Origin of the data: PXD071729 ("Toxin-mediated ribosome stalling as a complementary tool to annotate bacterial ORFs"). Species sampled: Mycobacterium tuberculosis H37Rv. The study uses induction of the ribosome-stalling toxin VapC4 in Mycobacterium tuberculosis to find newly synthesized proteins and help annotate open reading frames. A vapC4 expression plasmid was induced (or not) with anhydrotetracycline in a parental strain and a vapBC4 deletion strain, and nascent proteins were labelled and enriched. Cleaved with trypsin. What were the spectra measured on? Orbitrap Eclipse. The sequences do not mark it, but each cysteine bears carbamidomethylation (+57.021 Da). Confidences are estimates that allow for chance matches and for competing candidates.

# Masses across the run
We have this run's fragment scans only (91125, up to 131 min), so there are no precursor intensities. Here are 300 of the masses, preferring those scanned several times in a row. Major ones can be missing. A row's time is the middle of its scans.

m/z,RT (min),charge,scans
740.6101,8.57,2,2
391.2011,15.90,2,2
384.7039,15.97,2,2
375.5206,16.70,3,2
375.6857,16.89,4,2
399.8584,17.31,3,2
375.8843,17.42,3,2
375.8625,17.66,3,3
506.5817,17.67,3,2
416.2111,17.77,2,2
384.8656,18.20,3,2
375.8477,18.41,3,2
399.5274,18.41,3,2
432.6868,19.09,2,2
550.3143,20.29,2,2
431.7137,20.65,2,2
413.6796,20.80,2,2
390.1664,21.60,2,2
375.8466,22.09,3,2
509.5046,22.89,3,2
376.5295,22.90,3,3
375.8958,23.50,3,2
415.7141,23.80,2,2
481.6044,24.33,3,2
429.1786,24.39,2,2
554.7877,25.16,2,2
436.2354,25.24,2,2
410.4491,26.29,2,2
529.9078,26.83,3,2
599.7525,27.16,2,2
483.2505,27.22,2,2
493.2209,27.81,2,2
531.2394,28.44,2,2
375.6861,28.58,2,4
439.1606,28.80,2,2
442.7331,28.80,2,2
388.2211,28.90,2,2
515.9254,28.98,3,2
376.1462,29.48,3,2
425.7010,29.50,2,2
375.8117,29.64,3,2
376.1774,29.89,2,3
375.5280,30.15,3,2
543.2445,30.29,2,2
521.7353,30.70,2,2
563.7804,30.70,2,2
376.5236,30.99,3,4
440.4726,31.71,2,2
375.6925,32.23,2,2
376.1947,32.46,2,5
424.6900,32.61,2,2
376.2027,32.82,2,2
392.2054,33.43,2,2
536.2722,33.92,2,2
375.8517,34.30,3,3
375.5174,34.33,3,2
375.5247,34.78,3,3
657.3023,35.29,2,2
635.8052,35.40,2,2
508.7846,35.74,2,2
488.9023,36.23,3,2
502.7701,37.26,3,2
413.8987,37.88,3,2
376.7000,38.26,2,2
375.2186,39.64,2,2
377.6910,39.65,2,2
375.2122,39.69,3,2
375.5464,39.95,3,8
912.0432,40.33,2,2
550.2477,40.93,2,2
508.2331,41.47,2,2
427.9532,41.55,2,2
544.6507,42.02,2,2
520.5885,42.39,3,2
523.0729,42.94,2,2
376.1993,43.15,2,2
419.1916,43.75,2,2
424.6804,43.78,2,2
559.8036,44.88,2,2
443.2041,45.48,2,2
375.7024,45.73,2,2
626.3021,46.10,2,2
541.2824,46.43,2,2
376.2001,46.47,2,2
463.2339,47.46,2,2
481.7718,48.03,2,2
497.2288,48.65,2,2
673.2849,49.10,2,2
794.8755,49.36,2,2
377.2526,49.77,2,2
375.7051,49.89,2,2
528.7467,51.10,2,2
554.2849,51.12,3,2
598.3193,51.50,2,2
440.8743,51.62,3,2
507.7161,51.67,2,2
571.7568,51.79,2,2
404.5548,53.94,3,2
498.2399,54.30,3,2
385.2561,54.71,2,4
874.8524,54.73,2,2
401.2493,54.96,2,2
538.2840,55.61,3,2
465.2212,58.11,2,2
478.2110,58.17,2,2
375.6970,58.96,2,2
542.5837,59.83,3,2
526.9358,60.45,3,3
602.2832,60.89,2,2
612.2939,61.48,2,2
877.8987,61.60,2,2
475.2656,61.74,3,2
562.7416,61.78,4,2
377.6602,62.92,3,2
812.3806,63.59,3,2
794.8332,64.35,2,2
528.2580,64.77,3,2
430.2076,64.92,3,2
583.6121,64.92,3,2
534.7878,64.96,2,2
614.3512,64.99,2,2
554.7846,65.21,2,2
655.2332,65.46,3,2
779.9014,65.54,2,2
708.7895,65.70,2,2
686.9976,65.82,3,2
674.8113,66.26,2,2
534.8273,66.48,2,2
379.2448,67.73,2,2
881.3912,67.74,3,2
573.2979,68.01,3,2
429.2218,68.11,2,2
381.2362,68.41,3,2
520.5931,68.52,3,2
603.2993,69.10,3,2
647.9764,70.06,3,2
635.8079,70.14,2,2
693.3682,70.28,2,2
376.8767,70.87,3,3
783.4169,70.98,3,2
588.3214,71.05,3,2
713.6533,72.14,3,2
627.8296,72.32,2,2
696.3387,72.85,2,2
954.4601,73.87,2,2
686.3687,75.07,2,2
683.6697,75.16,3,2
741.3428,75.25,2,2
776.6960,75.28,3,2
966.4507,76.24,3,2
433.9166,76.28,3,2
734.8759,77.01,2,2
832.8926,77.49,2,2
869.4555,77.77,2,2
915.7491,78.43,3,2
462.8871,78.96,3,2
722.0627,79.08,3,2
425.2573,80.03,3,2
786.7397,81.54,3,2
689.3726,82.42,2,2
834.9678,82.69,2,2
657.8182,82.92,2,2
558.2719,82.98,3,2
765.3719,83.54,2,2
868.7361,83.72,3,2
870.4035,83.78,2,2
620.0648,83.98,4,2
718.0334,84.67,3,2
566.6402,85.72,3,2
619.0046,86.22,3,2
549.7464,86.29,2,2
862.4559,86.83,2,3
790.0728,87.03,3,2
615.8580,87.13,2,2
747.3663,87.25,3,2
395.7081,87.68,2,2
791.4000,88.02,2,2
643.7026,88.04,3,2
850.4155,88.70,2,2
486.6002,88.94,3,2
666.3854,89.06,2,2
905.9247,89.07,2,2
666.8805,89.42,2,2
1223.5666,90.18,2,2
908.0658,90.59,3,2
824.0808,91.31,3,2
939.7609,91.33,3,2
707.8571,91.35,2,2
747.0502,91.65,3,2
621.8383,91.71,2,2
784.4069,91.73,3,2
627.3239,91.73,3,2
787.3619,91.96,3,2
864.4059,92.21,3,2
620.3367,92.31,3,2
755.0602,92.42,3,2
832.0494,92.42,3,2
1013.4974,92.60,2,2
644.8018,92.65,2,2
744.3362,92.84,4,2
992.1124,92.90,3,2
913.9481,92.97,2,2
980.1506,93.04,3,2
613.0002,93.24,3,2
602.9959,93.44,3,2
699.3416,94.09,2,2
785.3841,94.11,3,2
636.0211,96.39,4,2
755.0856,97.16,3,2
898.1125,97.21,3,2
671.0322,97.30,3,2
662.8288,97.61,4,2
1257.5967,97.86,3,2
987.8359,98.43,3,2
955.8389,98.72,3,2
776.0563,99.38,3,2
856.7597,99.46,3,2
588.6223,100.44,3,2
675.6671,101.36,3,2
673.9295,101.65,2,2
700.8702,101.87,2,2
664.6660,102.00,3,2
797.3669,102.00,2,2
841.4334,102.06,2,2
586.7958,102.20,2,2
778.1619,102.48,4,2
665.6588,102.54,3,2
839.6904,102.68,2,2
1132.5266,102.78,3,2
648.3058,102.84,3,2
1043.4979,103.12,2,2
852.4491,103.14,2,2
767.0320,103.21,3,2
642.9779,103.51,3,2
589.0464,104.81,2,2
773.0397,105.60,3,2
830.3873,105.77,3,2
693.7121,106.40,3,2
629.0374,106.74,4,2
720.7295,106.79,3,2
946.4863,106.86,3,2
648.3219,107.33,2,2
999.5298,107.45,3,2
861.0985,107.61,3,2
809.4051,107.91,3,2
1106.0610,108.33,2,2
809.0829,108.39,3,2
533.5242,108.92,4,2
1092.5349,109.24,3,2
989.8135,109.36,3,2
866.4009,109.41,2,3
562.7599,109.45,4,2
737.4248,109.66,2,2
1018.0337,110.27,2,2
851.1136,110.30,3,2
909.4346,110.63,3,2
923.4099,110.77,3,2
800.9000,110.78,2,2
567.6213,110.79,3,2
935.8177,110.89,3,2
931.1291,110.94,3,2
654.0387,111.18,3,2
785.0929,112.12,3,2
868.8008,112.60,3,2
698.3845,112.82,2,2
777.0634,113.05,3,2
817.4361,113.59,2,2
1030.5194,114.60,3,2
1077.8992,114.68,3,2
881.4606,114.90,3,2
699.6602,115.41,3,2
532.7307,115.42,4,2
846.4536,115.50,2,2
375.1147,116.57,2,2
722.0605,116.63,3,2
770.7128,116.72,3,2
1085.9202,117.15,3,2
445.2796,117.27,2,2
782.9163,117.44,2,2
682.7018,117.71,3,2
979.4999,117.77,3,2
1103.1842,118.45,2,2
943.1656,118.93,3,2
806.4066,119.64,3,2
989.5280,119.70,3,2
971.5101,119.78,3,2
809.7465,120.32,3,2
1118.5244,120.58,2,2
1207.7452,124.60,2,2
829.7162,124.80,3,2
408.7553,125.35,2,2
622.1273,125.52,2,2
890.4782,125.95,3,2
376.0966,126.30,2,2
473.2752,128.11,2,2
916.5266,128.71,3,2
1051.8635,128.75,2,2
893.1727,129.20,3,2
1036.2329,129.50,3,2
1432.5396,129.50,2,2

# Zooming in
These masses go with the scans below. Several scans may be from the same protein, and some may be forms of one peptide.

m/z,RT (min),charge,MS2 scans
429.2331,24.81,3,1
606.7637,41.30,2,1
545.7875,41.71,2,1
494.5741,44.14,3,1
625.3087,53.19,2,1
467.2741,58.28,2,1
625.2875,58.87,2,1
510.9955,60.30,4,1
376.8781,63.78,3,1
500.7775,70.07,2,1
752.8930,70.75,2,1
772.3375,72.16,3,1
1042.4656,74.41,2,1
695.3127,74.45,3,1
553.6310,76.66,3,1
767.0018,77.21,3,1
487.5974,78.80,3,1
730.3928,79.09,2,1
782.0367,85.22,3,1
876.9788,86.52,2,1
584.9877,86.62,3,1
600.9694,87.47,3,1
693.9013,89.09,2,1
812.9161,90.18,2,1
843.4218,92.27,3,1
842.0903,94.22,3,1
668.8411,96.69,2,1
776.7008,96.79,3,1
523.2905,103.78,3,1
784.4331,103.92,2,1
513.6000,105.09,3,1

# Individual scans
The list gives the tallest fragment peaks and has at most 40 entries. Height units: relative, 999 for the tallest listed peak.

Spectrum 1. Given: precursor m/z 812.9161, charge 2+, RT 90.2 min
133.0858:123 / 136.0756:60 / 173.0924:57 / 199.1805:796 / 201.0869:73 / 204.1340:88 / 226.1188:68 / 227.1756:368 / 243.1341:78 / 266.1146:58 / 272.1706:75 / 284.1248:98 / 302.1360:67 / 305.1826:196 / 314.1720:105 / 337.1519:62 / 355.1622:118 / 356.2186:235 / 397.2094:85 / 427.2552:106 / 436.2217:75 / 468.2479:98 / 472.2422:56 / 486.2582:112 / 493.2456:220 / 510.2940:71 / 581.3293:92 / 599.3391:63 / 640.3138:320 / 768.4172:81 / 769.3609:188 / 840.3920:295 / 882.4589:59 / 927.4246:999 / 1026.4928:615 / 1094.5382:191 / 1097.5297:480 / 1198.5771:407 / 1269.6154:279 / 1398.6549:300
Peptide candidates:
1. LIEATAVSAEFGMTGK, 0.99
Matched peaks: 927.4246 y9+ | 199.1805 a2+ | 1026.4928 y10+ | 1097.5297 y11+ | 1198.5771 y12+ | 227.1756 b2+ | 640.3138 y6+ | 1398.6549 y14+ | 840.3920 y8+ | 1269.6154 y13+ | 356.2186 b3+ | 493.2456 y5+ | 305.1826 y3+ | 769.3609 y7+ | 427.2552 b4+ | 314.1720 int(IEA) | 284.1248 int(EAT-H2O) | 581.3293 b6-H2O+ | 204.1340 y2+ | 243.1341 int(IE) | 436.2217 y4+ | 201.0869 int(EA) | 510.2940 b5-H2O+ | 302.1360 int(EAT) | 599.3391 b6+ | 173.0924 int(AT)

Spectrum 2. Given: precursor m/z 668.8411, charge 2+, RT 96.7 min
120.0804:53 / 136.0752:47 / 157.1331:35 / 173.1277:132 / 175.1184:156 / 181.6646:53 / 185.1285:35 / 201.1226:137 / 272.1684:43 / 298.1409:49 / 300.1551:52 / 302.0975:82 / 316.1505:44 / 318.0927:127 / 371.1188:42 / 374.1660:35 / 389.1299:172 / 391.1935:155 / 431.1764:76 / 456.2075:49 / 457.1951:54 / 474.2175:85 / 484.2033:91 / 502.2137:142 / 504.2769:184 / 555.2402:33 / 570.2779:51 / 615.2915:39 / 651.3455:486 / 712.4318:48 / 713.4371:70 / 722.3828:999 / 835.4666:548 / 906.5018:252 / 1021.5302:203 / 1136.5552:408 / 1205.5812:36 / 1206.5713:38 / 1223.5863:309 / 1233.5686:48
Peptide candidates:
1. LSDDALAFLSER, 0.99
Matched peaks: 722.3828 y6+ | 835.4666 y7+ | 651.3455 y5+ | 1136.5552 y10+ | 1223.5863 y11+ | 906.5018 y8+ | 1021.5302 y9+ | 504.2769 y4+ | 389.1299 int(SDDA) | 175.1184 y1+ | 391.1935 y3+ | 502.2137 b5+ | 201.1226 b2+ | 173.1277 a2+ | 318.0927 int(SDD) | 484.2033 b5-H2O+ | 474.2175 a5+ | 302.0975 int(DDA) | 431.1764 b4+ | 120.0804 immonium F | 300.1551 int(DAL) | 298.1409 b3-H2O+ | 316.1505 b3+ | 615.2915 b6+ | 1206.5713 y11-NH3+ | 1205.5812 y11-H2O+ | 374.1660 y3-NH3+ | 185.1285 int(AL) | 157.1331 int(AL-CO)

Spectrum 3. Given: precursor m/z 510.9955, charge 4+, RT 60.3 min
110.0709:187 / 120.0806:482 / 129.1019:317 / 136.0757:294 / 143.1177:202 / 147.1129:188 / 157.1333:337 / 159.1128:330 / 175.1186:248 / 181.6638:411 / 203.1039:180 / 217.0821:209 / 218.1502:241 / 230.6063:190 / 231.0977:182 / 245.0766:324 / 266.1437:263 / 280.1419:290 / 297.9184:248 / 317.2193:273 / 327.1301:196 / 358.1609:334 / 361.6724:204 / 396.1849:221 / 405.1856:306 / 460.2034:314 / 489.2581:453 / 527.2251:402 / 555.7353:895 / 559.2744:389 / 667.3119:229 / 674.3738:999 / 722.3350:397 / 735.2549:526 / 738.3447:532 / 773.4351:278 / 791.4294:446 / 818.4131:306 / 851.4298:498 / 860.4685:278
Peptide candidates:
1. HGHQVYSEDGASVDELVAK, 0.99
Matched peaks: 674.3738 y6+ | 555.7353 b10++ | 527.2251 b9++ | 722.3350 b6+ | 559.2744 b5+ | 358.1609 int(DEL) | 159.1128 y3++ | 245.0766 int(ED) | 129.1019 y1-H2O+ | 460.2034 b4+ | 405.1856 b7++ | 136.0757 immonium Y | 280.1419 b5++ | 860.4685 y8+ | 773.4351 y7+ | 317.2193 y3+ | 218.1502 y2+ | 396.1849 b7-H2O++ | 217.0821 int(SE) | 361.6724 b6++ | 230.6063 b4++ | 147.1129 y1+ | 110.0709 immonium H

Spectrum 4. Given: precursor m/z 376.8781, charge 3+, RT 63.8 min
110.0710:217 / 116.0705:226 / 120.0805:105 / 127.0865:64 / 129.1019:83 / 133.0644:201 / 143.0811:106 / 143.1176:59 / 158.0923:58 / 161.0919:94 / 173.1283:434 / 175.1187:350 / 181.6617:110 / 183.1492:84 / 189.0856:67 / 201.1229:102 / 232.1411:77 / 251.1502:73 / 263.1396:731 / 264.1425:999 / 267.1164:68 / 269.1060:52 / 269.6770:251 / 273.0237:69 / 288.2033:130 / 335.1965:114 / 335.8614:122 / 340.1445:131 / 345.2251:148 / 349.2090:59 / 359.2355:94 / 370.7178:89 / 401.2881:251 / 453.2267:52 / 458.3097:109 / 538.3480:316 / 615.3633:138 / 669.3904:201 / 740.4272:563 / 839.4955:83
Peptide candidates:
1. STTVAMHLLR, 0.99
Matched peaks: 740.4272 y6+ | 175.1187 y1+ | 538.3480 y4+ | 269.6770 y4++ | 401.2881 y3+ | 110.0710 immonium H | 669.3904 y5+ | 340.1445 int(AMH) | 288.2033 y2+ | 335.1965 y5++ | 161.0919 a2+ | 370.7178 y6++ | 839.4955 y7+ | 189.0856 b2+ | 158.0923 y1-NH3+ | 453.2267 int(AMHL)

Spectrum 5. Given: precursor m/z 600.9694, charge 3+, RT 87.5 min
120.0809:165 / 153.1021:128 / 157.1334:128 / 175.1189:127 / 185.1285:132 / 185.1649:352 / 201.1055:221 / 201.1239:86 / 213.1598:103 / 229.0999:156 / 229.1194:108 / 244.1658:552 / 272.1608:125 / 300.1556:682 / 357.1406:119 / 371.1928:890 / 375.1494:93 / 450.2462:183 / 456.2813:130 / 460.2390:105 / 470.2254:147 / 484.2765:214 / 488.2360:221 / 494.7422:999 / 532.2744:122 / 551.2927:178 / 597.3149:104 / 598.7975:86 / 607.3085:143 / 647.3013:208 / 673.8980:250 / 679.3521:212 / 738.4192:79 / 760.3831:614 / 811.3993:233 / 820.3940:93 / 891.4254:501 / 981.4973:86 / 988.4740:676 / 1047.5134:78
Peptide candidates:
1. ADNSPHVVAVGFTFDPK, 0.90
Matched peaks: 244.1658 y2+ | 891.4254 b9+ | 811.3993 y7+ | 120.0809 immonium F | 607.3085 y5+ | 532.2744 y10-NH3++ | 820.3940 b8+ | 981.4973 y9+ | 1047.5134 b11+

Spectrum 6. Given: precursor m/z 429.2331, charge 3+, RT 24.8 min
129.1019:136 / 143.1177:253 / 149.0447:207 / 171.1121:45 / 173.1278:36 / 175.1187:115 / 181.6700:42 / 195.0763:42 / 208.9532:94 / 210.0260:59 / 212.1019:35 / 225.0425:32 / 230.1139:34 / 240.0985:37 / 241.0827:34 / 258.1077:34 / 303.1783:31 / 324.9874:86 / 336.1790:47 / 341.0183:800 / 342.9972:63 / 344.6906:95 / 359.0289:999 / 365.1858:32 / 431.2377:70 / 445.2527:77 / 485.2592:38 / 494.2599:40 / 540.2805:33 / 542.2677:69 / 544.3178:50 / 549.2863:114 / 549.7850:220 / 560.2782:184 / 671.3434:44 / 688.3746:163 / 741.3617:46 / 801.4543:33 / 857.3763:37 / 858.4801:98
Peptide candidates:
1. AVQEGIKEQQR, 0.99
Matched peaks: 143.1177 a2+ | 549.7850 y9-NH3++ | 560.2782 y4+ | 688.3746 y5+ | 175.1187 y1+ | 549.2863 y9-H2O++ | 858.4801 y7+ | 344.6906 y5++ | 431.2377 y3+ | 542.2677 y4-H2O+ | 336.1790 y5-NH3++ | 171.1121 b2+ | 671.3434 y5-NH3+ | 494.2599 y8++ | 485.2592 y8-H2O++ | 801.4543 y6+ | 303.1783 y2+

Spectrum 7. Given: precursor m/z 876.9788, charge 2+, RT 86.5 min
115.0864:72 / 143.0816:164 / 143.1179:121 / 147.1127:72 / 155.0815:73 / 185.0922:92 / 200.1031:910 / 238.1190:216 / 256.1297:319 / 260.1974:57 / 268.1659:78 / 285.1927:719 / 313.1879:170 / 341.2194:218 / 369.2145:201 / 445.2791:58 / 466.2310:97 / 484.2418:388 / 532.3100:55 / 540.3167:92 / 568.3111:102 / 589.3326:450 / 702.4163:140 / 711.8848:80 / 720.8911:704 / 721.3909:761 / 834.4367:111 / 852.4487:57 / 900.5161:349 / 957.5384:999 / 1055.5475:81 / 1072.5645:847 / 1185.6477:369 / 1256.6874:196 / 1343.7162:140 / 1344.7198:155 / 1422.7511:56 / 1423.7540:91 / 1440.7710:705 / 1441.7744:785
Peptide candidates:
1. AAGLPSAIDGPTIGSNALK, 0.99
Matched peaks: 957.5384 y10+ | 200.1031 b3+ | 1072.5645 y11+ | 1441.7744 y15+ iso1 | 721.3909 y15++ iso1 | 285.1927 a4+ | 1440.7710 y15+ | 720.8911 y15++ | 589.3326 y6+ | 484.2418 int(PSAID) | 1185.6477 y12+ | 900.5161 y9+ | 256.1297 int(PSA) | 238.1190 int(PSA-H2O) | 369.2145 int(LPSA) | 1256.6874 y13+ | 313.1879 b4+ | 143.0816 b2+ | 1344.7198 y14+ iso1 | 702.4163 y7+ | 1343.7162 y14+ | 568.3111 b7+ | 540.3167 a7+ | 185.0922 int(PS) | 1423.7540 y15-NH3+ | 1055.5475 y11-NH3+ | 711.8848 y15-H2O++ | 268.1659 int(GLP) | 155.0815 int(GP) | 115.0864 a2+ | 147.1127 y1+ | 445.2791 y4+ | 260.1974 y2+ | 1422.7511 y15-H2O+ | 532.3100 y5+

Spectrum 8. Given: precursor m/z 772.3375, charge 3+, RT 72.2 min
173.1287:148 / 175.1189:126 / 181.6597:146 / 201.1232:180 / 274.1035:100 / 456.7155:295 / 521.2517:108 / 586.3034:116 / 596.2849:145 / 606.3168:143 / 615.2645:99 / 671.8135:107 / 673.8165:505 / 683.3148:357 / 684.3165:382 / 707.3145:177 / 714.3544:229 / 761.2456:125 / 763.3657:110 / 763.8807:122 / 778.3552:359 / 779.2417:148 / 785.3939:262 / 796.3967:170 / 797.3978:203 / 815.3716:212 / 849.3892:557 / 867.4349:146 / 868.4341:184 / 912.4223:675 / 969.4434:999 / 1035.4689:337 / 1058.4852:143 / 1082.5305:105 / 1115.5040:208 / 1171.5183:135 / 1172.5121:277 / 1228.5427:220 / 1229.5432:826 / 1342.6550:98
Peptide candidates:
1. NDM(+15.99)DGTEPATANIGPGGDFTYR, 0.90
Matched peaks: 969.4434 y9+ | 912.4223 y8+ | 683.3148 y5-H2O+ | 456.7155 y8++ | 815.3716 y7+ | 175.1189 y1+ | 761.2456 b7-H2O+ | 586.3034 y4+ | 1082.5305 y10+ | 274.1035 int(DGT)

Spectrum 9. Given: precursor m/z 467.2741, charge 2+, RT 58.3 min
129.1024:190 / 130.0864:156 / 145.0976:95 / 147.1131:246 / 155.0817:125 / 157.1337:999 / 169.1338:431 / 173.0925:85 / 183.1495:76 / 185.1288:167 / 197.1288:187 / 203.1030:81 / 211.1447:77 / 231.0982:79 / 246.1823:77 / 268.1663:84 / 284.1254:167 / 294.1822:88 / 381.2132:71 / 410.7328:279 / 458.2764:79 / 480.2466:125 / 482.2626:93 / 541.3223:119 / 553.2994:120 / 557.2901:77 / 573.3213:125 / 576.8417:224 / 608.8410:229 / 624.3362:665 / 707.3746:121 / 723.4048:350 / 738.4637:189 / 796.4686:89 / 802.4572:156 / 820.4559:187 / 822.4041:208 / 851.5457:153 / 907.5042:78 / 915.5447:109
Peptide candidates:
1. IPVAATSFK, 0.99
Matched peaks: 624.3362 y6+ | 723.4048 y7+ | 410.7328 y8++ | 147.1131 y1+ | 129.1024 y1-H2O+ | 820.4559 y8+ | 130.0864 y1-NH3+ | 553.2994 y5+ | 482.2626 y4+ | 294.1822 y2+ | 268.1663 int(PVA) | 211.1447 b2+ | 183.1495 a2+ | 381.2132 y3+

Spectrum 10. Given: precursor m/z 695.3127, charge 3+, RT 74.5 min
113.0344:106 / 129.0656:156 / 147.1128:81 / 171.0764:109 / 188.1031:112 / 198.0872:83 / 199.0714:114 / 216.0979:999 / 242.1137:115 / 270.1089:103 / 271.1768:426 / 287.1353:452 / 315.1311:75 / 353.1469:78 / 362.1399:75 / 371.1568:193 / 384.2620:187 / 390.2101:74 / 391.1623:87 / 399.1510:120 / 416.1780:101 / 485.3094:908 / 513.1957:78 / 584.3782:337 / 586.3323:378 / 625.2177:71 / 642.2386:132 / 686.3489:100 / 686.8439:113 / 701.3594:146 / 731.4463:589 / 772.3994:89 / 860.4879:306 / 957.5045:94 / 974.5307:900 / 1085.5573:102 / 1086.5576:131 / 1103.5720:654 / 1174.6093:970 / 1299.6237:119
Peptide candidates:
1. (+42.01)-TSMYEQVDTNTADPVAGSR, 0.90
Matched peaks: 586.3323 y6+ | 701.3594 y7+ | 772.3994 y8+ | 362.1399 b3+ | 390.2101 y4+

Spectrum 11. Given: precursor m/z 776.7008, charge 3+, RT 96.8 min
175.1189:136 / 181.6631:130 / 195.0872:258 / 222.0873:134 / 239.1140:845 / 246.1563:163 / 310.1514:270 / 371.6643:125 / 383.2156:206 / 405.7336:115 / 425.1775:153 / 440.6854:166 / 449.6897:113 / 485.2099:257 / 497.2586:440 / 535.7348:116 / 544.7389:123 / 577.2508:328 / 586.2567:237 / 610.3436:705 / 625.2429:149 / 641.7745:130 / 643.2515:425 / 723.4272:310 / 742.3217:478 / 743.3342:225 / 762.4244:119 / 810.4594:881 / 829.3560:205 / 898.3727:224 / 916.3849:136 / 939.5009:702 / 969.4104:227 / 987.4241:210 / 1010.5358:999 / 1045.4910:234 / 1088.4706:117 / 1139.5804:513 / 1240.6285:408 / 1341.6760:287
Peptide candidates:
1. THADSMVSSATTEAESILNHAR, 0.99
Matched peaks: 1010.5358 y9+ | 810.4594 y7+ | 239.1140 b2+ | 610.3436 y5+ | 939.5009 y8+ | 1139.5804 y10+ | 742.3217 b7+ | 497.2586 y4+ | 643.2515 b6+ | 1240.6285 y11+ | 723.4272 y6+ | 1341.6760 y12+ | 310.1514 b3+ | 485.2099 b10-H2O++ | 586.2567 b12-H2O++ | 1045.4910 y20++ | 969.4104 b10-H2O+ | 898.3727 b9-H2O+ | 987.4241 b10+ | 383.2156 y3+ | 829.3560 b8+ | 246.1563 y2+ | 425.1775 b4+ | 625.2429 b6-H2O+ | 175.1189 y1+ | 916.3849 b9+ | 371.6643 b7++ | 544.7389 b11++ | 1088.4706 b11+ | 535.7348 b11-H2O++ | 405.7336 y7++ | 449.6897 b9-H2O++

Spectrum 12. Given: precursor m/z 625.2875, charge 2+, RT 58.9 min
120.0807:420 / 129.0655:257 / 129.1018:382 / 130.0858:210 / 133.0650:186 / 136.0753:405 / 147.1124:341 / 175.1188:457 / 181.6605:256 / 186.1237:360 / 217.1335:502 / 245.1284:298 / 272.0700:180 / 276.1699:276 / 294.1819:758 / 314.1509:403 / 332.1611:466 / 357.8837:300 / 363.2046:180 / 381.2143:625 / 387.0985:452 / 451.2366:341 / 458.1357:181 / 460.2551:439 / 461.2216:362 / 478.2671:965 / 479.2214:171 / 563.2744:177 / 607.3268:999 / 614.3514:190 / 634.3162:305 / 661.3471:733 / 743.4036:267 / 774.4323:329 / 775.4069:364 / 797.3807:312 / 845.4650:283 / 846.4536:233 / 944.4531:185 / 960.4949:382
Peptide candidates:
1. ECDAICQVVR, 0.99
Matched peaks: 661.3471 y5+ | 175.1188 y1+ | 387.0985 b3-H2O+ | 960.4949 y8+ | 774.4323 y6+ | 845.4650 y7+ | 458.1357 b4-H2O+ | 272.0700 b2-H2O+

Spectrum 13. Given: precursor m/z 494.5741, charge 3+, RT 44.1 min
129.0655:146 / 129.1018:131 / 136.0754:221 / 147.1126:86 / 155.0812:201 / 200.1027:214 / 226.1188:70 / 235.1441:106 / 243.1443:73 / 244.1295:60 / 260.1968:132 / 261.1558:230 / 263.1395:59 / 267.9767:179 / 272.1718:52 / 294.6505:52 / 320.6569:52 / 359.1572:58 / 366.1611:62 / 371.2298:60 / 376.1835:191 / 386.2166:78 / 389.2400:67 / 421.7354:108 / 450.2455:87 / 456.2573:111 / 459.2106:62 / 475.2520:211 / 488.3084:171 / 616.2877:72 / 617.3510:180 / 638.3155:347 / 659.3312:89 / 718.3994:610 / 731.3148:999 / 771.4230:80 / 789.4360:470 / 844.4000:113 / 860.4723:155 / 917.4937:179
Peptide candidates:
1. LRGECDIYVDNK, 0.99
Matched peaks: 731.3148 b6+ | 638.3155 y5+ | 261.1558 y2+ | 136.0754 immonium Y | 475.2520 y4+ | 376.1835 y3+ | 129.1018 y1-H2O+ | 844.4000 b7+ | 456.2573 b4+ | 235.1441 int(YV-CO) | 147.1126 y1+ | 243.1443 y2-H2O+ | 616.2877 b5+ | 366.1611 b6++ | 244.1295 y2-NH3+ | 263.1395 int(YV) | 359.1572 y3-NH3+
Further peaks fit a co-eluting peptide: AGAATEVELK, charge 2, m/z 494.77; its peaks: 129.0655 b2+ | 200.1027 b3+ | 260.1968 y2+ | 389.2400 y3+ | 488.3084 y4+ | 617.3510 y5+ | 718.3994 y6+ | 789.4360 y7+ | 860.4723 y8+ | 917.4937 y9+

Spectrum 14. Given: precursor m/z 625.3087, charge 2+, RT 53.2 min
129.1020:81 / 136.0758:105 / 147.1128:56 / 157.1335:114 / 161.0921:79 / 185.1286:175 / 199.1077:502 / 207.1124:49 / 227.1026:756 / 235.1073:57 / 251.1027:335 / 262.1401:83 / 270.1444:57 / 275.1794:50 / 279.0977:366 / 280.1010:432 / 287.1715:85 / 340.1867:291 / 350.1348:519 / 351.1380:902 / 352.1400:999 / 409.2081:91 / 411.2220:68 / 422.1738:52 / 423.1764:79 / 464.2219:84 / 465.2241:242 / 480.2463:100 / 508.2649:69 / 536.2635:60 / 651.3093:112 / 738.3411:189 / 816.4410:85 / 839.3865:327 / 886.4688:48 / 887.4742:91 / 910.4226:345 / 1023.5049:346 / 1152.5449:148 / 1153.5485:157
Peptide candidates:
1. PELATSGNAFDK, 0.99
Matched peaks: 227.1026 b2+ | 199.1077 a2+ | 1023.5049 y10+ | 910.4226 y9+ | 839.3865 y8+ | 340.1867 b3+ | 738.3411 y7+ | 1153.5485 y11+ iso1 | 1152.5449 y11+ | 651.3093 y6+ | 480.2463 y4+ | 409.2081 y3+ | 262.1401 y2+ | 129.1020 y1-H2O+ | 411.2220 b4+ | 147.1128 y1+

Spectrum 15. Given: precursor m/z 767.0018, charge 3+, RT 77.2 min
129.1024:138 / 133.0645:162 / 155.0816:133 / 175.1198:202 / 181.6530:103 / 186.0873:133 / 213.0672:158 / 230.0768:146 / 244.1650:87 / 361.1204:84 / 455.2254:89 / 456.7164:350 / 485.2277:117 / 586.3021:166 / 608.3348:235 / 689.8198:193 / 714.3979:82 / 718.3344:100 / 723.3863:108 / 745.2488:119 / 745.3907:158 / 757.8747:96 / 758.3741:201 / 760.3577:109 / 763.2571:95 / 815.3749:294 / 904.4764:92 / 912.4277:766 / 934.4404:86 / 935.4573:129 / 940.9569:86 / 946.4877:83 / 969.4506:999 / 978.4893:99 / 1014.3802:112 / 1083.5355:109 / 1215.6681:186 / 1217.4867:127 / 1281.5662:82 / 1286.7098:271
Relative to scan 8, the neutral mass is about 16.01 Da lighter. Shared peaks include that scan's y1+, y4+, y7+, y8+, y8++ and y9+.
Peptide candidates:
1. NDMDGTEPATANIGPGGDFTYR, 0.90
Matched peaks: 969.4506 y9+ | 912.4277 y8+ | 456.7164 y8++ | 815.3749 y7+ | 175.1198 y1+ | 586.3021 y4+ | 230.0768 b2+ | 186.0873 int(AN) | 155.0816 int(GP) | 1217.4867 b12+ | 745.2488 b7-H2O+ | 485.2277 y9++ | 1014.3802 b10-H2O+ | 763.2571 b7+ | 455.2254 int(PATAN) | 361.1204 b3+

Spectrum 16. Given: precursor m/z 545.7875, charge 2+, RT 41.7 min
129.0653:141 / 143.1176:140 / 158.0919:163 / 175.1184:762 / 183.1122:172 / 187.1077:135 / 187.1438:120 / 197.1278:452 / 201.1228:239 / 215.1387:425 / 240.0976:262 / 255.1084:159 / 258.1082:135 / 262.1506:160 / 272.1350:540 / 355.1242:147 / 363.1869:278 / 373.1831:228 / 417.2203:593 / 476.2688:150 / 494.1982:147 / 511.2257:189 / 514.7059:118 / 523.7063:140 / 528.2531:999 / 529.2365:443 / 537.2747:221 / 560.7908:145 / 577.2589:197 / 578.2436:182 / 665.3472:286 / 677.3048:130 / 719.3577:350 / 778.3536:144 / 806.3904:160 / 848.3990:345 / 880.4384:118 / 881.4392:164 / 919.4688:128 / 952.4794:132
Peptide candidates:
1. RGEIEMVTR, 0.60
Matched peaks: 175.1184 y1+ | 537.2747 precursor-NH3++ | 158.0919 y1-NH3+

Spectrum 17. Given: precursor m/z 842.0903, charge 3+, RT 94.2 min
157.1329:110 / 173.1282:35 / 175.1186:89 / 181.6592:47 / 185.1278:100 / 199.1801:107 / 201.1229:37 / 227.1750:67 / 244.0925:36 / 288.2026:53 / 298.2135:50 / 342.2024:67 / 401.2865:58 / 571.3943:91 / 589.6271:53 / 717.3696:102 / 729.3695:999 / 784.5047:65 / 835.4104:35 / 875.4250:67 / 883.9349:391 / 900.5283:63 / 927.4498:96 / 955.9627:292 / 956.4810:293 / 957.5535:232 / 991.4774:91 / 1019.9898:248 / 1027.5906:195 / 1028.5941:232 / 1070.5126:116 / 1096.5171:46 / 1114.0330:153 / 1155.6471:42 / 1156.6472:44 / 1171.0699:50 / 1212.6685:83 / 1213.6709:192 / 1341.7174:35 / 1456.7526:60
Peptide candidates:
1. ALLSTGAGSPPDPQFRPDELNWR, 0.99
Matched peaks: 729.3695 y11++ | 883.9349 y14++ | 955.9627 y16++ | 1019.9898 y18++ | 1114.0330 y20++ | 1070.5126 y19++ | 157.1329 a2+ | 717.3696 y5+ | 185.1278 b2+ | 927.4498 y15++ | 991.4774 y17++ | 175.1186 y1+ | 875.4250 y14-NH3++ | 298.2135 b3+ | 201.1229 int(LS) | 173.1282 int(LS-CO) | 835.4104 y13++
Further peaks fit a co-eluting peptide: LLDQGQAGDNVGLLLR, charge 2, m/z 841.46; its peaks: 227.1750 b2+ | 288.2026 y2+ | 342.2024 b3+ | 401.2865 y3+ | 571.3943 y5+ | 784.5047 y7+ | 1027.5906 y10+ | 1155.6471 y11+ | 1212.6685 y12+

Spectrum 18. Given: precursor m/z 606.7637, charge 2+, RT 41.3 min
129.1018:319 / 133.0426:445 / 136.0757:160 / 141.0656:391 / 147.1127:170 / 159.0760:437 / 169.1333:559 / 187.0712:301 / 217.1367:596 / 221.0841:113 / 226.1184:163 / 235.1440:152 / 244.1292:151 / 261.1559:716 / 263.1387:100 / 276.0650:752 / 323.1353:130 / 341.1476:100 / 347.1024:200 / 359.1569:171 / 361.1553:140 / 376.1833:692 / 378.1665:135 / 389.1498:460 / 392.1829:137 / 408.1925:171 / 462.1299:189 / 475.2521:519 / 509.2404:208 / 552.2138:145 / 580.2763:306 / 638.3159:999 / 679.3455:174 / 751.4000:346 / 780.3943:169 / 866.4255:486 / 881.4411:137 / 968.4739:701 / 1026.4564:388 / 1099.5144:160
Relative to scan 13, this peptide measures about 269.19 Da lighter. Shared peaks include that scan's y1+, y2+, y3+, y4+ and y5+. Shifted by that mass: scan 13's b4+ to 187.0712 (b2+ here), b5+ to 347.1024 (b3+ here), b6+ to 462.1299 (b4+ here).
Peptide candidates:
1. GECDIYVDNK, 0.99
Matched peaks: 638.3159 y5+ | 276.0650 int(CD) | 261.1559 y2+ | 376.1833 y3+ | 475.2521 y4+ | 866.4255 y7+ | 389.1498 int(CDI) | 133.0426 immonium C(cam) | 159.0760 a2+ | 1026.4564 y8+ | 751.4000 y6+ | 129.1018 y1-H2O+ | 187.0712 b2+ | 347.1024 b3+ | 462.1299 b4+ | 359.1569 y3-NH3+ | 147.1127 y1+ | 136.0757 immonium Y | 235.1440 int(YV-CO) | 244.1292 y2-NH3+ | 552.2138 int(CDIY) | 392.1829 int(DIY) | 378.1665 int(YVD) | 263.1387 int(YV)
Further peaks fit a co-eluting peptide: IMSTTVATCTK, charge 2, m/z 606.80; its peaks: 408.1925 y3+ | 509.2404 y4+ | 580.2763 y5+ | 679.3455 y6+ | 780.3943 y7+ | 881.4411 y8+ | 968.4739 y9+ | 1099.5144 y10+

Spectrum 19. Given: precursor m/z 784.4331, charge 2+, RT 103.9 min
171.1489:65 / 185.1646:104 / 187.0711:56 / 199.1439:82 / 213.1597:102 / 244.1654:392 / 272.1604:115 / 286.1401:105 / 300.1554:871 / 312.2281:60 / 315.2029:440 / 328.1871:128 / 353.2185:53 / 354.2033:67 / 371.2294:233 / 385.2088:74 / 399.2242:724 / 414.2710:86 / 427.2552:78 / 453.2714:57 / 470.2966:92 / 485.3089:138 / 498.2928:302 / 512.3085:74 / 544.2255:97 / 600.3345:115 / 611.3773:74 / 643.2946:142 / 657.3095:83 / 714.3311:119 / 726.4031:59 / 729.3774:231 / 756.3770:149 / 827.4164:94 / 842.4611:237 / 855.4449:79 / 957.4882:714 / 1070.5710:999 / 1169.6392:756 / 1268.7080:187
Peptide candidates:
1. ADIVVLDIEDAVAPK, 0.99
Matched peaks: 1070.5710 y10+ | 300.1554 b3+ | 1169.6392 y11+ | 399.2242 b4+ | 957.4882 y9+ | 315.2029 y3+ | 244.1654 y2+ | 498.2928 b5+ | 842.4611 y8+ | 371.2294 a4+ | 729.3774 y7+ | 1268.7080 y12+ | 485.3089 y5+ | 328.1871 int(DIV) | 600.3345 y6+ | 272.1604 a3+ | 286.1401 int(DAV) | 185.1646 int(IV-CO) | 213.1597 int(IV) | 470.2966 a5+ | 414.2710 y4+ | 199.1439 int(VV) | 427.2552 int(DIVV) | 611.3773 b6+ | 171.1489 int(VV-CO) | 312.2281 int(IVV) | 726.4031 b7+ | 187.0711 b2+

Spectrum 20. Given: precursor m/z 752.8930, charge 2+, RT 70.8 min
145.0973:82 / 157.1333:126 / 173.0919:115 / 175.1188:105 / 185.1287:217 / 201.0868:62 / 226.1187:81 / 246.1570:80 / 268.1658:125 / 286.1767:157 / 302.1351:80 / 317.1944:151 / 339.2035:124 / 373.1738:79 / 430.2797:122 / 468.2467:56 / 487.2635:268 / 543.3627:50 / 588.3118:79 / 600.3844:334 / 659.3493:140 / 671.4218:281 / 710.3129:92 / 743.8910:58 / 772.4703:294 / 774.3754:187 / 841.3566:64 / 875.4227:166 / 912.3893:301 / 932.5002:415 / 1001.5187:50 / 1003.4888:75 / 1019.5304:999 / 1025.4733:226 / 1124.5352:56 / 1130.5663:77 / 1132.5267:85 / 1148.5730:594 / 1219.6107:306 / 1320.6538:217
Peptide candidates:
1. IATAESCTAGLLAAR, 0.99
Matched peaks: 1019.5304 y10+ | 1148.5730 y11+ | 932.5002 y9+ | 600.3844 y6+ | 1219.6107 y12+ | 772.4703 y8+ | 671.4218 y7+ | 1320.6538 y13+ | 185.1287 b2+ | 286.1767 b3+ | 317.1944 y3+ | 157.1333 a2+ | 268.1658 b3-H2O+ | 339.2035 b4-H2O+ | 430.2797 y4+ | 173.0919 int(AT) | 175.1188 y1+ | 145.0973 int(AT-CO) | 246.1570 y2+ | 302.1351 int(TAE) | 373.1738 int(ATAE) | 1130.5663 y11-H2O+ | 201.0868 int(AE) | 743.8910 precursor-H2O++ | 468.2467 b5-H2O+ | 1001.5187 y10-H2O+ | 543.3627 y5+
Further peaks fit a co-eluting peptide: TQDHEVMAIVEQTDATPSQR, charge 3, m/z 752.69; its peaks: 487.2635 y4+ | 588.3118 y5+ | 659.3493 y6+ | 710.3129 b6+ | 774.3754 y7+ | 841.3566 b7+ | 875.4227 y8+ | 912.3893 b8+ | 1003.4888 y9+ | 1025.4733 b9+ | 1124.5352 b10+ | 1132.5267 y10+

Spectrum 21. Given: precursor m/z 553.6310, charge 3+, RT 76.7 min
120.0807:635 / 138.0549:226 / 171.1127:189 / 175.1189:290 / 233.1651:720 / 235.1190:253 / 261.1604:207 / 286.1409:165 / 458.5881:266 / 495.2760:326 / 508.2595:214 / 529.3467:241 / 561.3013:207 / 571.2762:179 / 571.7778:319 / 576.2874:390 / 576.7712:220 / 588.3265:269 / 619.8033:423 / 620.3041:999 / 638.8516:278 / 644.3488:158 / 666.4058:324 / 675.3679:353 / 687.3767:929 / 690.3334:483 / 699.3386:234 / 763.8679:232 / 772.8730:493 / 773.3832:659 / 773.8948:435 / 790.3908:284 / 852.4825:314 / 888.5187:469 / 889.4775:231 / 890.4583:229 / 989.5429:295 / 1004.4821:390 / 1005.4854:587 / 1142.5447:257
Peptide candidates:
1. LGDPTSVHWHGIALR, 0.99
Matched peaks: 687.3767 y12++ | 495.2760 y8++ | 666.4058 y6+ | 852.4825 y7+ | 989.5429 y8+ | 175.1189 y1+ | 638.8516 y11++ | 588.3265 y10++ | 458.5881 y12+++ | 529.3467 y5+ | 171.1127 b2+ | 571.2762 b6+ | 286.1409 b3+

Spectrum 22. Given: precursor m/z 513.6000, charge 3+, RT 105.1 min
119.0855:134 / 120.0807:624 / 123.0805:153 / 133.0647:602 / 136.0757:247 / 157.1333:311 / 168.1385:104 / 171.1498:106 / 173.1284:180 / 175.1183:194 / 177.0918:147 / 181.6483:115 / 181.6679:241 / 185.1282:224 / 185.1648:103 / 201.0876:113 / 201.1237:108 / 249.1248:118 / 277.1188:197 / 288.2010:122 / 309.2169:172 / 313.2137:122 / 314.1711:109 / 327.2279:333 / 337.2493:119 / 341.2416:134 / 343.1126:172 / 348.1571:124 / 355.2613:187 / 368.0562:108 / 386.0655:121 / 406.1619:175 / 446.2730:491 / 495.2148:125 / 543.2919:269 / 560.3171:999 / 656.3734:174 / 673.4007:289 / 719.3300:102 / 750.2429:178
Peptide candidates:
1. LAEFEEFLNGTLR, 0.99
Matched peaks: 560.3171 y5+ | 120.0807 immonium F | 446.2730 y4+ | 157.1333 a2+ | 673.4007 y6+ | 543.2919 y5-NH3+ | 185.1282 b2+ | 277.1188 int(EF) | 175.1183 y1+ | 406.1619 int(EFE) | 656.3734 y6-NH3+ | 348.1571 int(AEF) | 288.2010 y2+ | 249.1248 int(EF-CO) | 201.0876 int(AE) | 314.1711 b3+ | 719.3300 b6+

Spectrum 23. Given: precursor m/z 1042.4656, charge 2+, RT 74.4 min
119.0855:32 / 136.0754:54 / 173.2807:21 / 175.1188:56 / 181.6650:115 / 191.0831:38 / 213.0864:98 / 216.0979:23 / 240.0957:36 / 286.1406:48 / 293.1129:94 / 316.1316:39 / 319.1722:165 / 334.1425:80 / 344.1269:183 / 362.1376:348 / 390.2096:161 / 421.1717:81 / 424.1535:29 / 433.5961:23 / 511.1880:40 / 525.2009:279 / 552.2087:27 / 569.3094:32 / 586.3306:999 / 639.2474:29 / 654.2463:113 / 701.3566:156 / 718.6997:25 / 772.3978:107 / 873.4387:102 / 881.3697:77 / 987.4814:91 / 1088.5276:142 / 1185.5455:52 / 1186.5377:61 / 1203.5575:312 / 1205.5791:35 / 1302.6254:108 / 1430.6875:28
The same neutral mass as scan 10, in a different charge state and at about the same time. Shared peaks include scan 10's b3+, y4+, y6+, y7+ and y8+.
Peptide candidates:
1. (+42.01)-TSMYEQVDTNTADPVAGSR, 0.99
Matched peaks: 586.3306 y6+ | 362.1376 b3+ | 1203.5575 y12+ | 525.2009 b4+ | 344.1269 b3-H2O+ | 319.1722 y3+ | 390.2096 y4+ | 701.3566 y7+ | 1088.5276 y11+ | 654.2463 b5+ | 1302.6254 y13+ | 772.3978 y8+ | 873.4387 y9+ | 213.0864 b2-H2O+ | 293.1129 int(YE) | 987.4814 y10+ | 421.1717 int(YEQ) | 334.1425 a3+ | 881.3697 b7+ | 1186.5377 y12-NH3+ | 175.1188 y1+ | 136.0754 immonium Y | 1185.5455 y12-H2O+ | 511.1880 int(SMYE) | 569.3094 y6-NH3+ | 424.1535 int(MYE) | 1430.6875 y14+ | 552.2087 int(MYEQ) | 216.0979 int(TN)

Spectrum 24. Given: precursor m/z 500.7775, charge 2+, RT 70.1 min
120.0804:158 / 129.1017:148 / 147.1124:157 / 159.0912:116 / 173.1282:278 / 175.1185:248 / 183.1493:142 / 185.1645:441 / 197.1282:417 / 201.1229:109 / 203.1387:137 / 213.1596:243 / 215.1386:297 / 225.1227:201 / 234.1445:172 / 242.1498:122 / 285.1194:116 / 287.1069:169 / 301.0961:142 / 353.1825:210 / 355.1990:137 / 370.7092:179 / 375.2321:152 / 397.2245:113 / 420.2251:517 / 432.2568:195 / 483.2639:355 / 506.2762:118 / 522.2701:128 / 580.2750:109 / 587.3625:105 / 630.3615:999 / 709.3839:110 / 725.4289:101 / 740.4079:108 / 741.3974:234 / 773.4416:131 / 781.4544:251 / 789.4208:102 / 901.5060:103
Peptide candidates:
1. ELQPIWSK, 0.99
Matched peaks: 630.3615 y5+ | 420.2251 y3+ | 215.1386 a2+ | 741.3974 y6-NH3+ | 353.1825 b3-H2O+ | 225.1227 b2-H2O+ | 370.7092 y6-H2O++ | 234.1445 y2+ | 147.1124 y1+ | 129.1017 y1-H2O+ | 159.0912 immonium W | 397.2245 int(PIW) | 740.4079 y6-H2O+

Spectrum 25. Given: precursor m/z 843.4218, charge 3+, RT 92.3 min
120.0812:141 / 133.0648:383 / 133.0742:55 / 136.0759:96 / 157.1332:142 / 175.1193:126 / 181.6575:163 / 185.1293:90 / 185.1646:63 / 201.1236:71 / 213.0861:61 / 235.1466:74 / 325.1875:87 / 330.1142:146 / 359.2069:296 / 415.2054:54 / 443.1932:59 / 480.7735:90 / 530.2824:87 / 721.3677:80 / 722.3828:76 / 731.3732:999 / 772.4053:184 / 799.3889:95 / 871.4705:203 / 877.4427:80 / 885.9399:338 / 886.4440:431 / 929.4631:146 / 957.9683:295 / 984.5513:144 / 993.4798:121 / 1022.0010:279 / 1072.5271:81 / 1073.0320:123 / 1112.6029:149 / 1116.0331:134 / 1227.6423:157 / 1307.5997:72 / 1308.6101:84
Relative to scan 17, the neutral mass is about 3.99 Da heavier. The peaks in common include scan 17's b2+ and y1+. Moved by the same mass, divided by the ion's charge: scan 17's y5+ to 721.3677, y11++ to 731.3732, y14++ to 885.9399, y15++ to 929.4631, y16++ to 957.9683.
Peptide candidates:
1. ALLSTGAGSPPDPQFRPDELNW(+3.99)R, 0.85
Matched peaks: 731.3732 y11++ | 886.4440 y14++ iso1 | 885.9399 y14++ | 957.9683 y16++ | 1022.0010 y18++ | 929.4631 y15++ | 157.1332 a2+ | 120.0812 immonium F | 1116.0331 y20++ | 175.1193 y1+ | 1073.0320 y19++ iso1 | 993.4798 y17++ | 185.1293 b2+ | 1072.5271 y19++ | 877.4427 y14-NH3++ | 721.3677 y5+ | 201.1236 int(LS)

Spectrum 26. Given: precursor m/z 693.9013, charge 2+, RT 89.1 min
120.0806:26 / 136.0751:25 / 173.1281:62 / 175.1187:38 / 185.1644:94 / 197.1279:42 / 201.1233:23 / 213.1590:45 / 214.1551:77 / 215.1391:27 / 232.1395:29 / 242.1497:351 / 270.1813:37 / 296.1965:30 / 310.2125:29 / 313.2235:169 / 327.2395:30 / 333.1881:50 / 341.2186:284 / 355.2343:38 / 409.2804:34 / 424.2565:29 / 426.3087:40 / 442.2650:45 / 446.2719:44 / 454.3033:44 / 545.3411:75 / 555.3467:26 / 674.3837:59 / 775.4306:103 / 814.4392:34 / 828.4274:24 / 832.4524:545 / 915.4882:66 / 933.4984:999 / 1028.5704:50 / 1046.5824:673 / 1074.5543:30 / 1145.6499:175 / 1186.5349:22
Peptide candidates:
1. AGIVITGTEVLTGR, 0.99
Matched peaks: 933.4984 y9+ | 1046.5824 y10+ | 832.4524 y8+ | 242.1497 b3+ | 341.2186 b4+ | 1145.6499 y11+ | 313.2235 a4+ | 775.4306 y7+ | 185.1644 int(IV-CO) | 214.1551 a3+ | 545.3411 y5+ | 915.4882 y9-H2O+ | 674.3837 y6+ | 333.1881 y3+ | 1028.5704 y10-H2O+ | 213.1590 int(IV) | 446.2719 y4+ | 454.3033 b5+ | 197.1279 int(IT-H2O) | 426.3087 a5+ | 175.1187 y1+ | 270.1813 int(GIV) | 814.4392 y8-H2O+ | 232.1395 y2+ | 215.1391 int(IT) | 555.3467 b6+

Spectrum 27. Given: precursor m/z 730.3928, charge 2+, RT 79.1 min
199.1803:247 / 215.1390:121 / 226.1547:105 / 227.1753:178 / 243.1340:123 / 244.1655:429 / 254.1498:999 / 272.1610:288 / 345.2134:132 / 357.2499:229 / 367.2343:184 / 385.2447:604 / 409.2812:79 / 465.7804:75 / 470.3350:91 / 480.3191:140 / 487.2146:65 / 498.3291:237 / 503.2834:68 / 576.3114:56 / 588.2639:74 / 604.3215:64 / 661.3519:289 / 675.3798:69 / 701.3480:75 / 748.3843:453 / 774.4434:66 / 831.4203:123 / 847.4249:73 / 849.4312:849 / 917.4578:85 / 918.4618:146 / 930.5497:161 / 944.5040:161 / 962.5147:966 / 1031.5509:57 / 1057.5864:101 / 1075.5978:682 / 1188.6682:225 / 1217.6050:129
Peptide candidates:
1. ATVGDEIVVSVTNR, 0.90
Matched peaks: 254.1498 b3-H2O+ | 244.1655 a3+ | 272.1610 b3+ | 675.3798 y6+ | 774.4434 y7+ | 576.3114 y5+
Further peaks fit a co-eluting peptide: ASIIILTSGTTGTPK, charge 2, m/z 730.42; its peaks: 345.2134 y3+ | 385.2447 b4+ | 498.3291 b5+ | 503.2834 y5+ | 661.3519 y7+ | 748.3843 y8+ | 849.4312 y9+ | 962.5147 y10+ | 1075.5978 y11+

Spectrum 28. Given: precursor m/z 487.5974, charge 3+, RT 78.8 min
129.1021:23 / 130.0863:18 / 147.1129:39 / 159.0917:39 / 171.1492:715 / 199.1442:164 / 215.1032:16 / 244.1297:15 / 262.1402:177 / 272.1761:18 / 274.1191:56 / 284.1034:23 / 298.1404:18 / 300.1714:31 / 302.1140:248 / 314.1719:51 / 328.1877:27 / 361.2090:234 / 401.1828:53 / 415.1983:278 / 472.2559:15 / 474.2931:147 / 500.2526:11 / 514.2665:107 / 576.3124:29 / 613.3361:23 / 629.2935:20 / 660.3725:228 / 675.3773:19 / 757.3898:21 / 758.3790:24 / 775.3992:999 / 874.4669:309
Peptide candidates:
1. ATVGDEIVVSVTNR selected as M+1, 0.60
Matched peaks: 576.3124 y5+ | 675.3773 y6+ | 472.2559 y4-NH3+

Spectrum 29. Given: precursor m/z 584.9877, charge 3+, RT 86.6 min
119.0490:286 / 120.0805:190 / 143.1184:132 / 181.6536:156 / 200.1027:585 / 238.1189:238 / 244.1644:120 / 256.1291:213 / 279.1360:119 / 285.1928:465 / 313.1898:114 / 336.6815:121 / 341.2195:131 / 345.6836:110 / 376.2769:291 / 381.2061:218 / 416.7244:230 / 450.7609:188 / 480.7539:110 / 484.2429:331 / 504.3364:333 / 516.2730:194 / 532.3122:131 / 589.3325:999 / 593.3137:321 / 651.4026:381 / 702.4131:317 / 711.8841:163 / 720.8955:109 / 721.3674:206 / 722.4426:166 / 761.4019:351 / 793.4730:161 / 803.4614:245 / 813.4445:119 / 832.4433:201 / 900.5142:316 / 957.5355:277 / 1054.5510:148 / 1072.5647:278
Same neutral mass as scan 7, in a different charge state and at about the same time. Recurring here: that scan's b4+, y5+, y6+, y7+, y9+, y10+, y11+ and y15++.
Peptide candidates:
1. AAGLPSAIDGPTIGSNALK, 0.99
Matched peaks: 589.3325 y6+ | 200.1027 b3+ | 285.1928 a4+ | 484.2429 int(PSAID) | 702.4131 y7+ | 900.5142 y9+ | 1072.5647 y11+ | 957.5355 y10+ | 803.4614 y8+ | 238.1189 int(PSA-H2O) | 256.1291 int(PSA) | 450.7609 y9++ | 711.8841 y15-H2O++ | 1054.5510 y11-H2O+ | 532.3122 y5+ | 313.1898 b4+ | 720.8955 y15++

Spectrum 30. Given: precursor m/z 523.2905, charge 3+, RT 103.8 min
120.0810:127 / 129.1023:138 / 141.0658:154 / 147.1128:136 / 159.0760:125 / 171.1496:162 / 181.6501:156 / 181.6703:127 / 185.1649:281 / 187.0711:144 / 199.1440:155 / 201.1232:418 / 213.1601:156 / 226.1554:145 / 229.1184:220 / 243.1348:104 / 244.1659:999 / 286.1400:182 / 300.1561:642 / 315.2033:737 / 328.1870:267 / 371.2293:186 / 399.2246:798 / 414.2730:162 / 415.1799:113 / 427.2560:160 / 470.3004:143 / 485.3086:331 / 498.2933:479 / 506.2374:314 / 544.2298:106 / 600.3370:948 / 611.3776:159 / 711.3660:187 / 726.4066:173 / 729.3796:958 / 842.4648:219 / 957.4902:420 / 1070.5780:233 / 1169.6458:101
Same neutral mass as scan 19, at another charge and at about the same time. Shared peaks include that scan's y4+, y5+, y6+, y7+, y8+, y9+, y10+ and y11+.
Peptide candidates:
1. ADIVVLDIEDAVAPK, 0.99
Matched peaks: 244.1659 y2+ | 729.3796 y7+ | 600.3370 y6+ | 399.2246 b4+ | 315.2033 y3+ | 300.1561 b3+ | 498.2933 b5+ | 957.4902 y9+ | 201.1232 int(DI-CO) | 485.3086 y5+ | 185.1649 int(IV-CO) | 328.1870 int(DIV) | 1070.5780 y10+ | 229.1184 int(DI) | 842.4648 y8+ | 711.3660 y7-H2O+ | 371.2293 a4+ | 286.1400 int(DAV) | 726.4066 b7+ | 414.2730 y4+ | 171.1496 int(VV-CO) | 427.2560 int(DIVV) | 611.3776 b6+ | 213.1601 int(IV) | 199.1440 int(VV) | 226.1554 y2-H2O+ | 187.0711 b2+ | 470.3004 a5+ | 129.1023 y1-H2O+ | 147.1128 y1+ | 159.0760 a2+ | 415.1799 int(EDAV) | 243.1348 int(IE) | 1169.6458 y11+

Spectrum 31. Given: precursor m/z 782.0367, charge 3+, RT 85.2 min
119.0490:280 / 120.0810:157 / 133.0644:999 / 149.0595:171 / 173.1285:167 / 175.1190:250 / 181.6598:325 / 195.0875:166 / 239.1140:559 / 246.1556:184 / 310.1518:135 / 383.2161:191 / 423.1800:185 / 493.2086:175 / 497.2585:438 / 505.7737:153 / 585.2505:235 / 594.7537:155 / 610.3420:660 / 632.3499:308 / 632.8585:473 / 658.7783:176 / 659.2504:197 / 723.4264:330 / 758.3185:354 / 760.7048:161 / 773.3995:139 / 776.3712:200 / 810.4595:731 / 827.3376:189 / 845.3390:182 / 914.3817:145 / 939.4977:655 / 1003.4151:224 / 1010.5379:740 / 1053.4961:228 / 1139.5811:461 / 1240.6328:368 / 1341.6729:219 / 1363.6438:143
Against scan 11, the neutral mass is about 16.01 Da heavier. The peaks in common include scan 11's y5+, y6+, y7+, y8+, y9+, y10+, y11+ and y12+. Moved by the same mass, divided by the ion's charge: that scan's b6+ to 659.2504, b7+ to 758.3185, b10+ to 1003.4151, y20++ to 1053.4961.
Peptide candidates:
1. THADSM(+15.99)VSSATTEAESILNHAR, 0.99
Matched peaks: 1010.5379 y9+ | 810.4595 y7+ | 610.3420 y5+ | 939.4977 y8+ | 239.1140 b2+ | 1139.5811 y10+ | 497.2585 y4+ | 1240.6328 y11+ | 758.3185 b7+ | 723.4264 y6+ | 175.1190 y1+ | 1053.4961 y20++ | 1003.4151 b10+ | 1341.6729 y12+ | 659.2504 b6+ | 383.2161 y3+ | 827.3376 b8-H2O+ | 423.1800 b8++ | 246.1556 y2+ | 845.3390 b8+ | 658.7783 b13-H2O++ | 493.2086 b10-H2O++ | 760.7048 precursor-CH4SO+++ | 505.7737 y9++ | 310.1518 b3+

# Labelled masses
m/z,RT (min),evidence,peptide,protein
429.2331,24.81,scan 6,AVQEGIKEQQR,Rv2927c
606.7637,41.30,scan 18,GECDIYVDNK,Rv2927c
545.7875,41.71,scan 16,RGEIEMVTR (uncertain),"cinA, if the peptide is right"
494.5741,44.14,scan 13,LRGECDIYVDNK,Rv2927c
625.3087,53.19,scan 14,PELATSGNAFDK,mmcO
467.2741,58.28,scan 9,IPVAATSFK,mmcO
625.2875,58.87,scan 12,ECDAICQVVR,ychF
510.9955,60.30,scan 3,HGHQVYSEDGASVDELVAK,cinA
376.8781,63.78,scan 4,STTVAMHLLR,cinA
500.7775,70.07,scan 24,ELQPIWSK,cinA
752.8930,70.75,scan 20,IATAESCTAGLLAAR,cinA
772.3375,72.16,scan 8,NDM(+15.99)DGTEPATANIGPGGDFTYR,mmcO
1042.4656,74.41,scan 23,(+42.01)-TSMYEQVDTNTADPVAGSR,Conserved protein (I6YF40)
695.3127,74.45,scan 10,(+42.01)-TSMYEQVDTNTADPVAGSR,Conserved protein (I6YF40)
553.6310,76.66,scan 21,LGDPTSVHWHGIALR,mmcO
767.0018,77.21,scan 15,NDMDGTEPATANIGPGGDFTYR,mmcO
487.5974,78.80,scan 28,ATVGDEIVVSVTNR selected as M+1 (uncertain),"mmcO, if the peptide is right"
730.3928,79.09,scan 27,ATVGDEIVVSVTNR,mmcO
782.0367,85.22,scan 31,THADSM(+15.99)VSSATTEAESILNHAR,Rv2927c
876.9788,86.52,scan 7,AAGLPSAIDGPTIGSNALK,Conserved protein (I6YF40)
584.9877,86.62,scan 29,AAGLPSAIDGPTIGSNALK,Conserved protein (I6YF40)
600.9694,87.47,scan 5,ADNSPHVVAVGFTFDPK,Rv2074
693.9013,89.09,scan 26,AGIVITGTEVLTGR,cinA
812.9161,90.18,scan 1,LIEATAVSAEFGMTGK,Conserved protein (I6YF40)
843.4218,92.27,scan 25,ALLSTGAGSPPDPQFRPDELNW(+3.99)R,mmcO
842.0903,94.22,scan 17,ALLSTGAGSPPDPQFRPDELNWR,mmcO
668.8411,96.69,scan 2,LSDDALAFLSER,Rv2074
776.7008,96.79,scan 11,THADSMVSSATTEAESILNHAR,Rv2927c
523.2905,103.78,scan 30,ADIVVLDIEDAVAPK,Conserved protein (I6YF40)
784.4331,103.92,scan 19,ADIVVLDIEDAVAPK,Conserved protein (I6YF40)
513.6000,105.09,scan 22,LAEFEEFLNGTLR,Rv2927c

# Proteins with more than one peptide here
- Scans 1, 7, 10, 19, 23, 29 and 30: 4 peptides of Conserved protein (Rv3075c, I6YF40). These scans cover residues 2-20, 48-62 and 189-223 of its 307 residues.
- Scans 2 and 5: 2 peptides of F420H(2)-dependent biliverdin reductase (Rv2074, P9WLL7). These scans cover residues 10-21 and 31-47 of its 137 residues.
- Scans 3, 4, 20, 24 and 26: 5 peptides of CinA-like protein (cinA, P9WPE3). These scans cover residues 7-20, 169-176, 261-279, 286-300 and 411-420 of its 430 residues. Scan 16 may belong here too.
- Scans 6, 11, 13, 18, 22 and 31: 5 peptides of Uncharacterized protein Rv2927c (Rv2927c, P9WL15). These scans cover residues 68-89, 161-171 and 200-224 of its 245 residues.
- Scans 8, 9, 14, 15, 17, 21, 25 and 27: 6 peptides of Multicopper oxidase MmcO (mmcO, I6WZK7). These scans cover residues 2-13, 99-149, 256-264 and 345-367 of its 504 residues. Scan 28 may belong here too.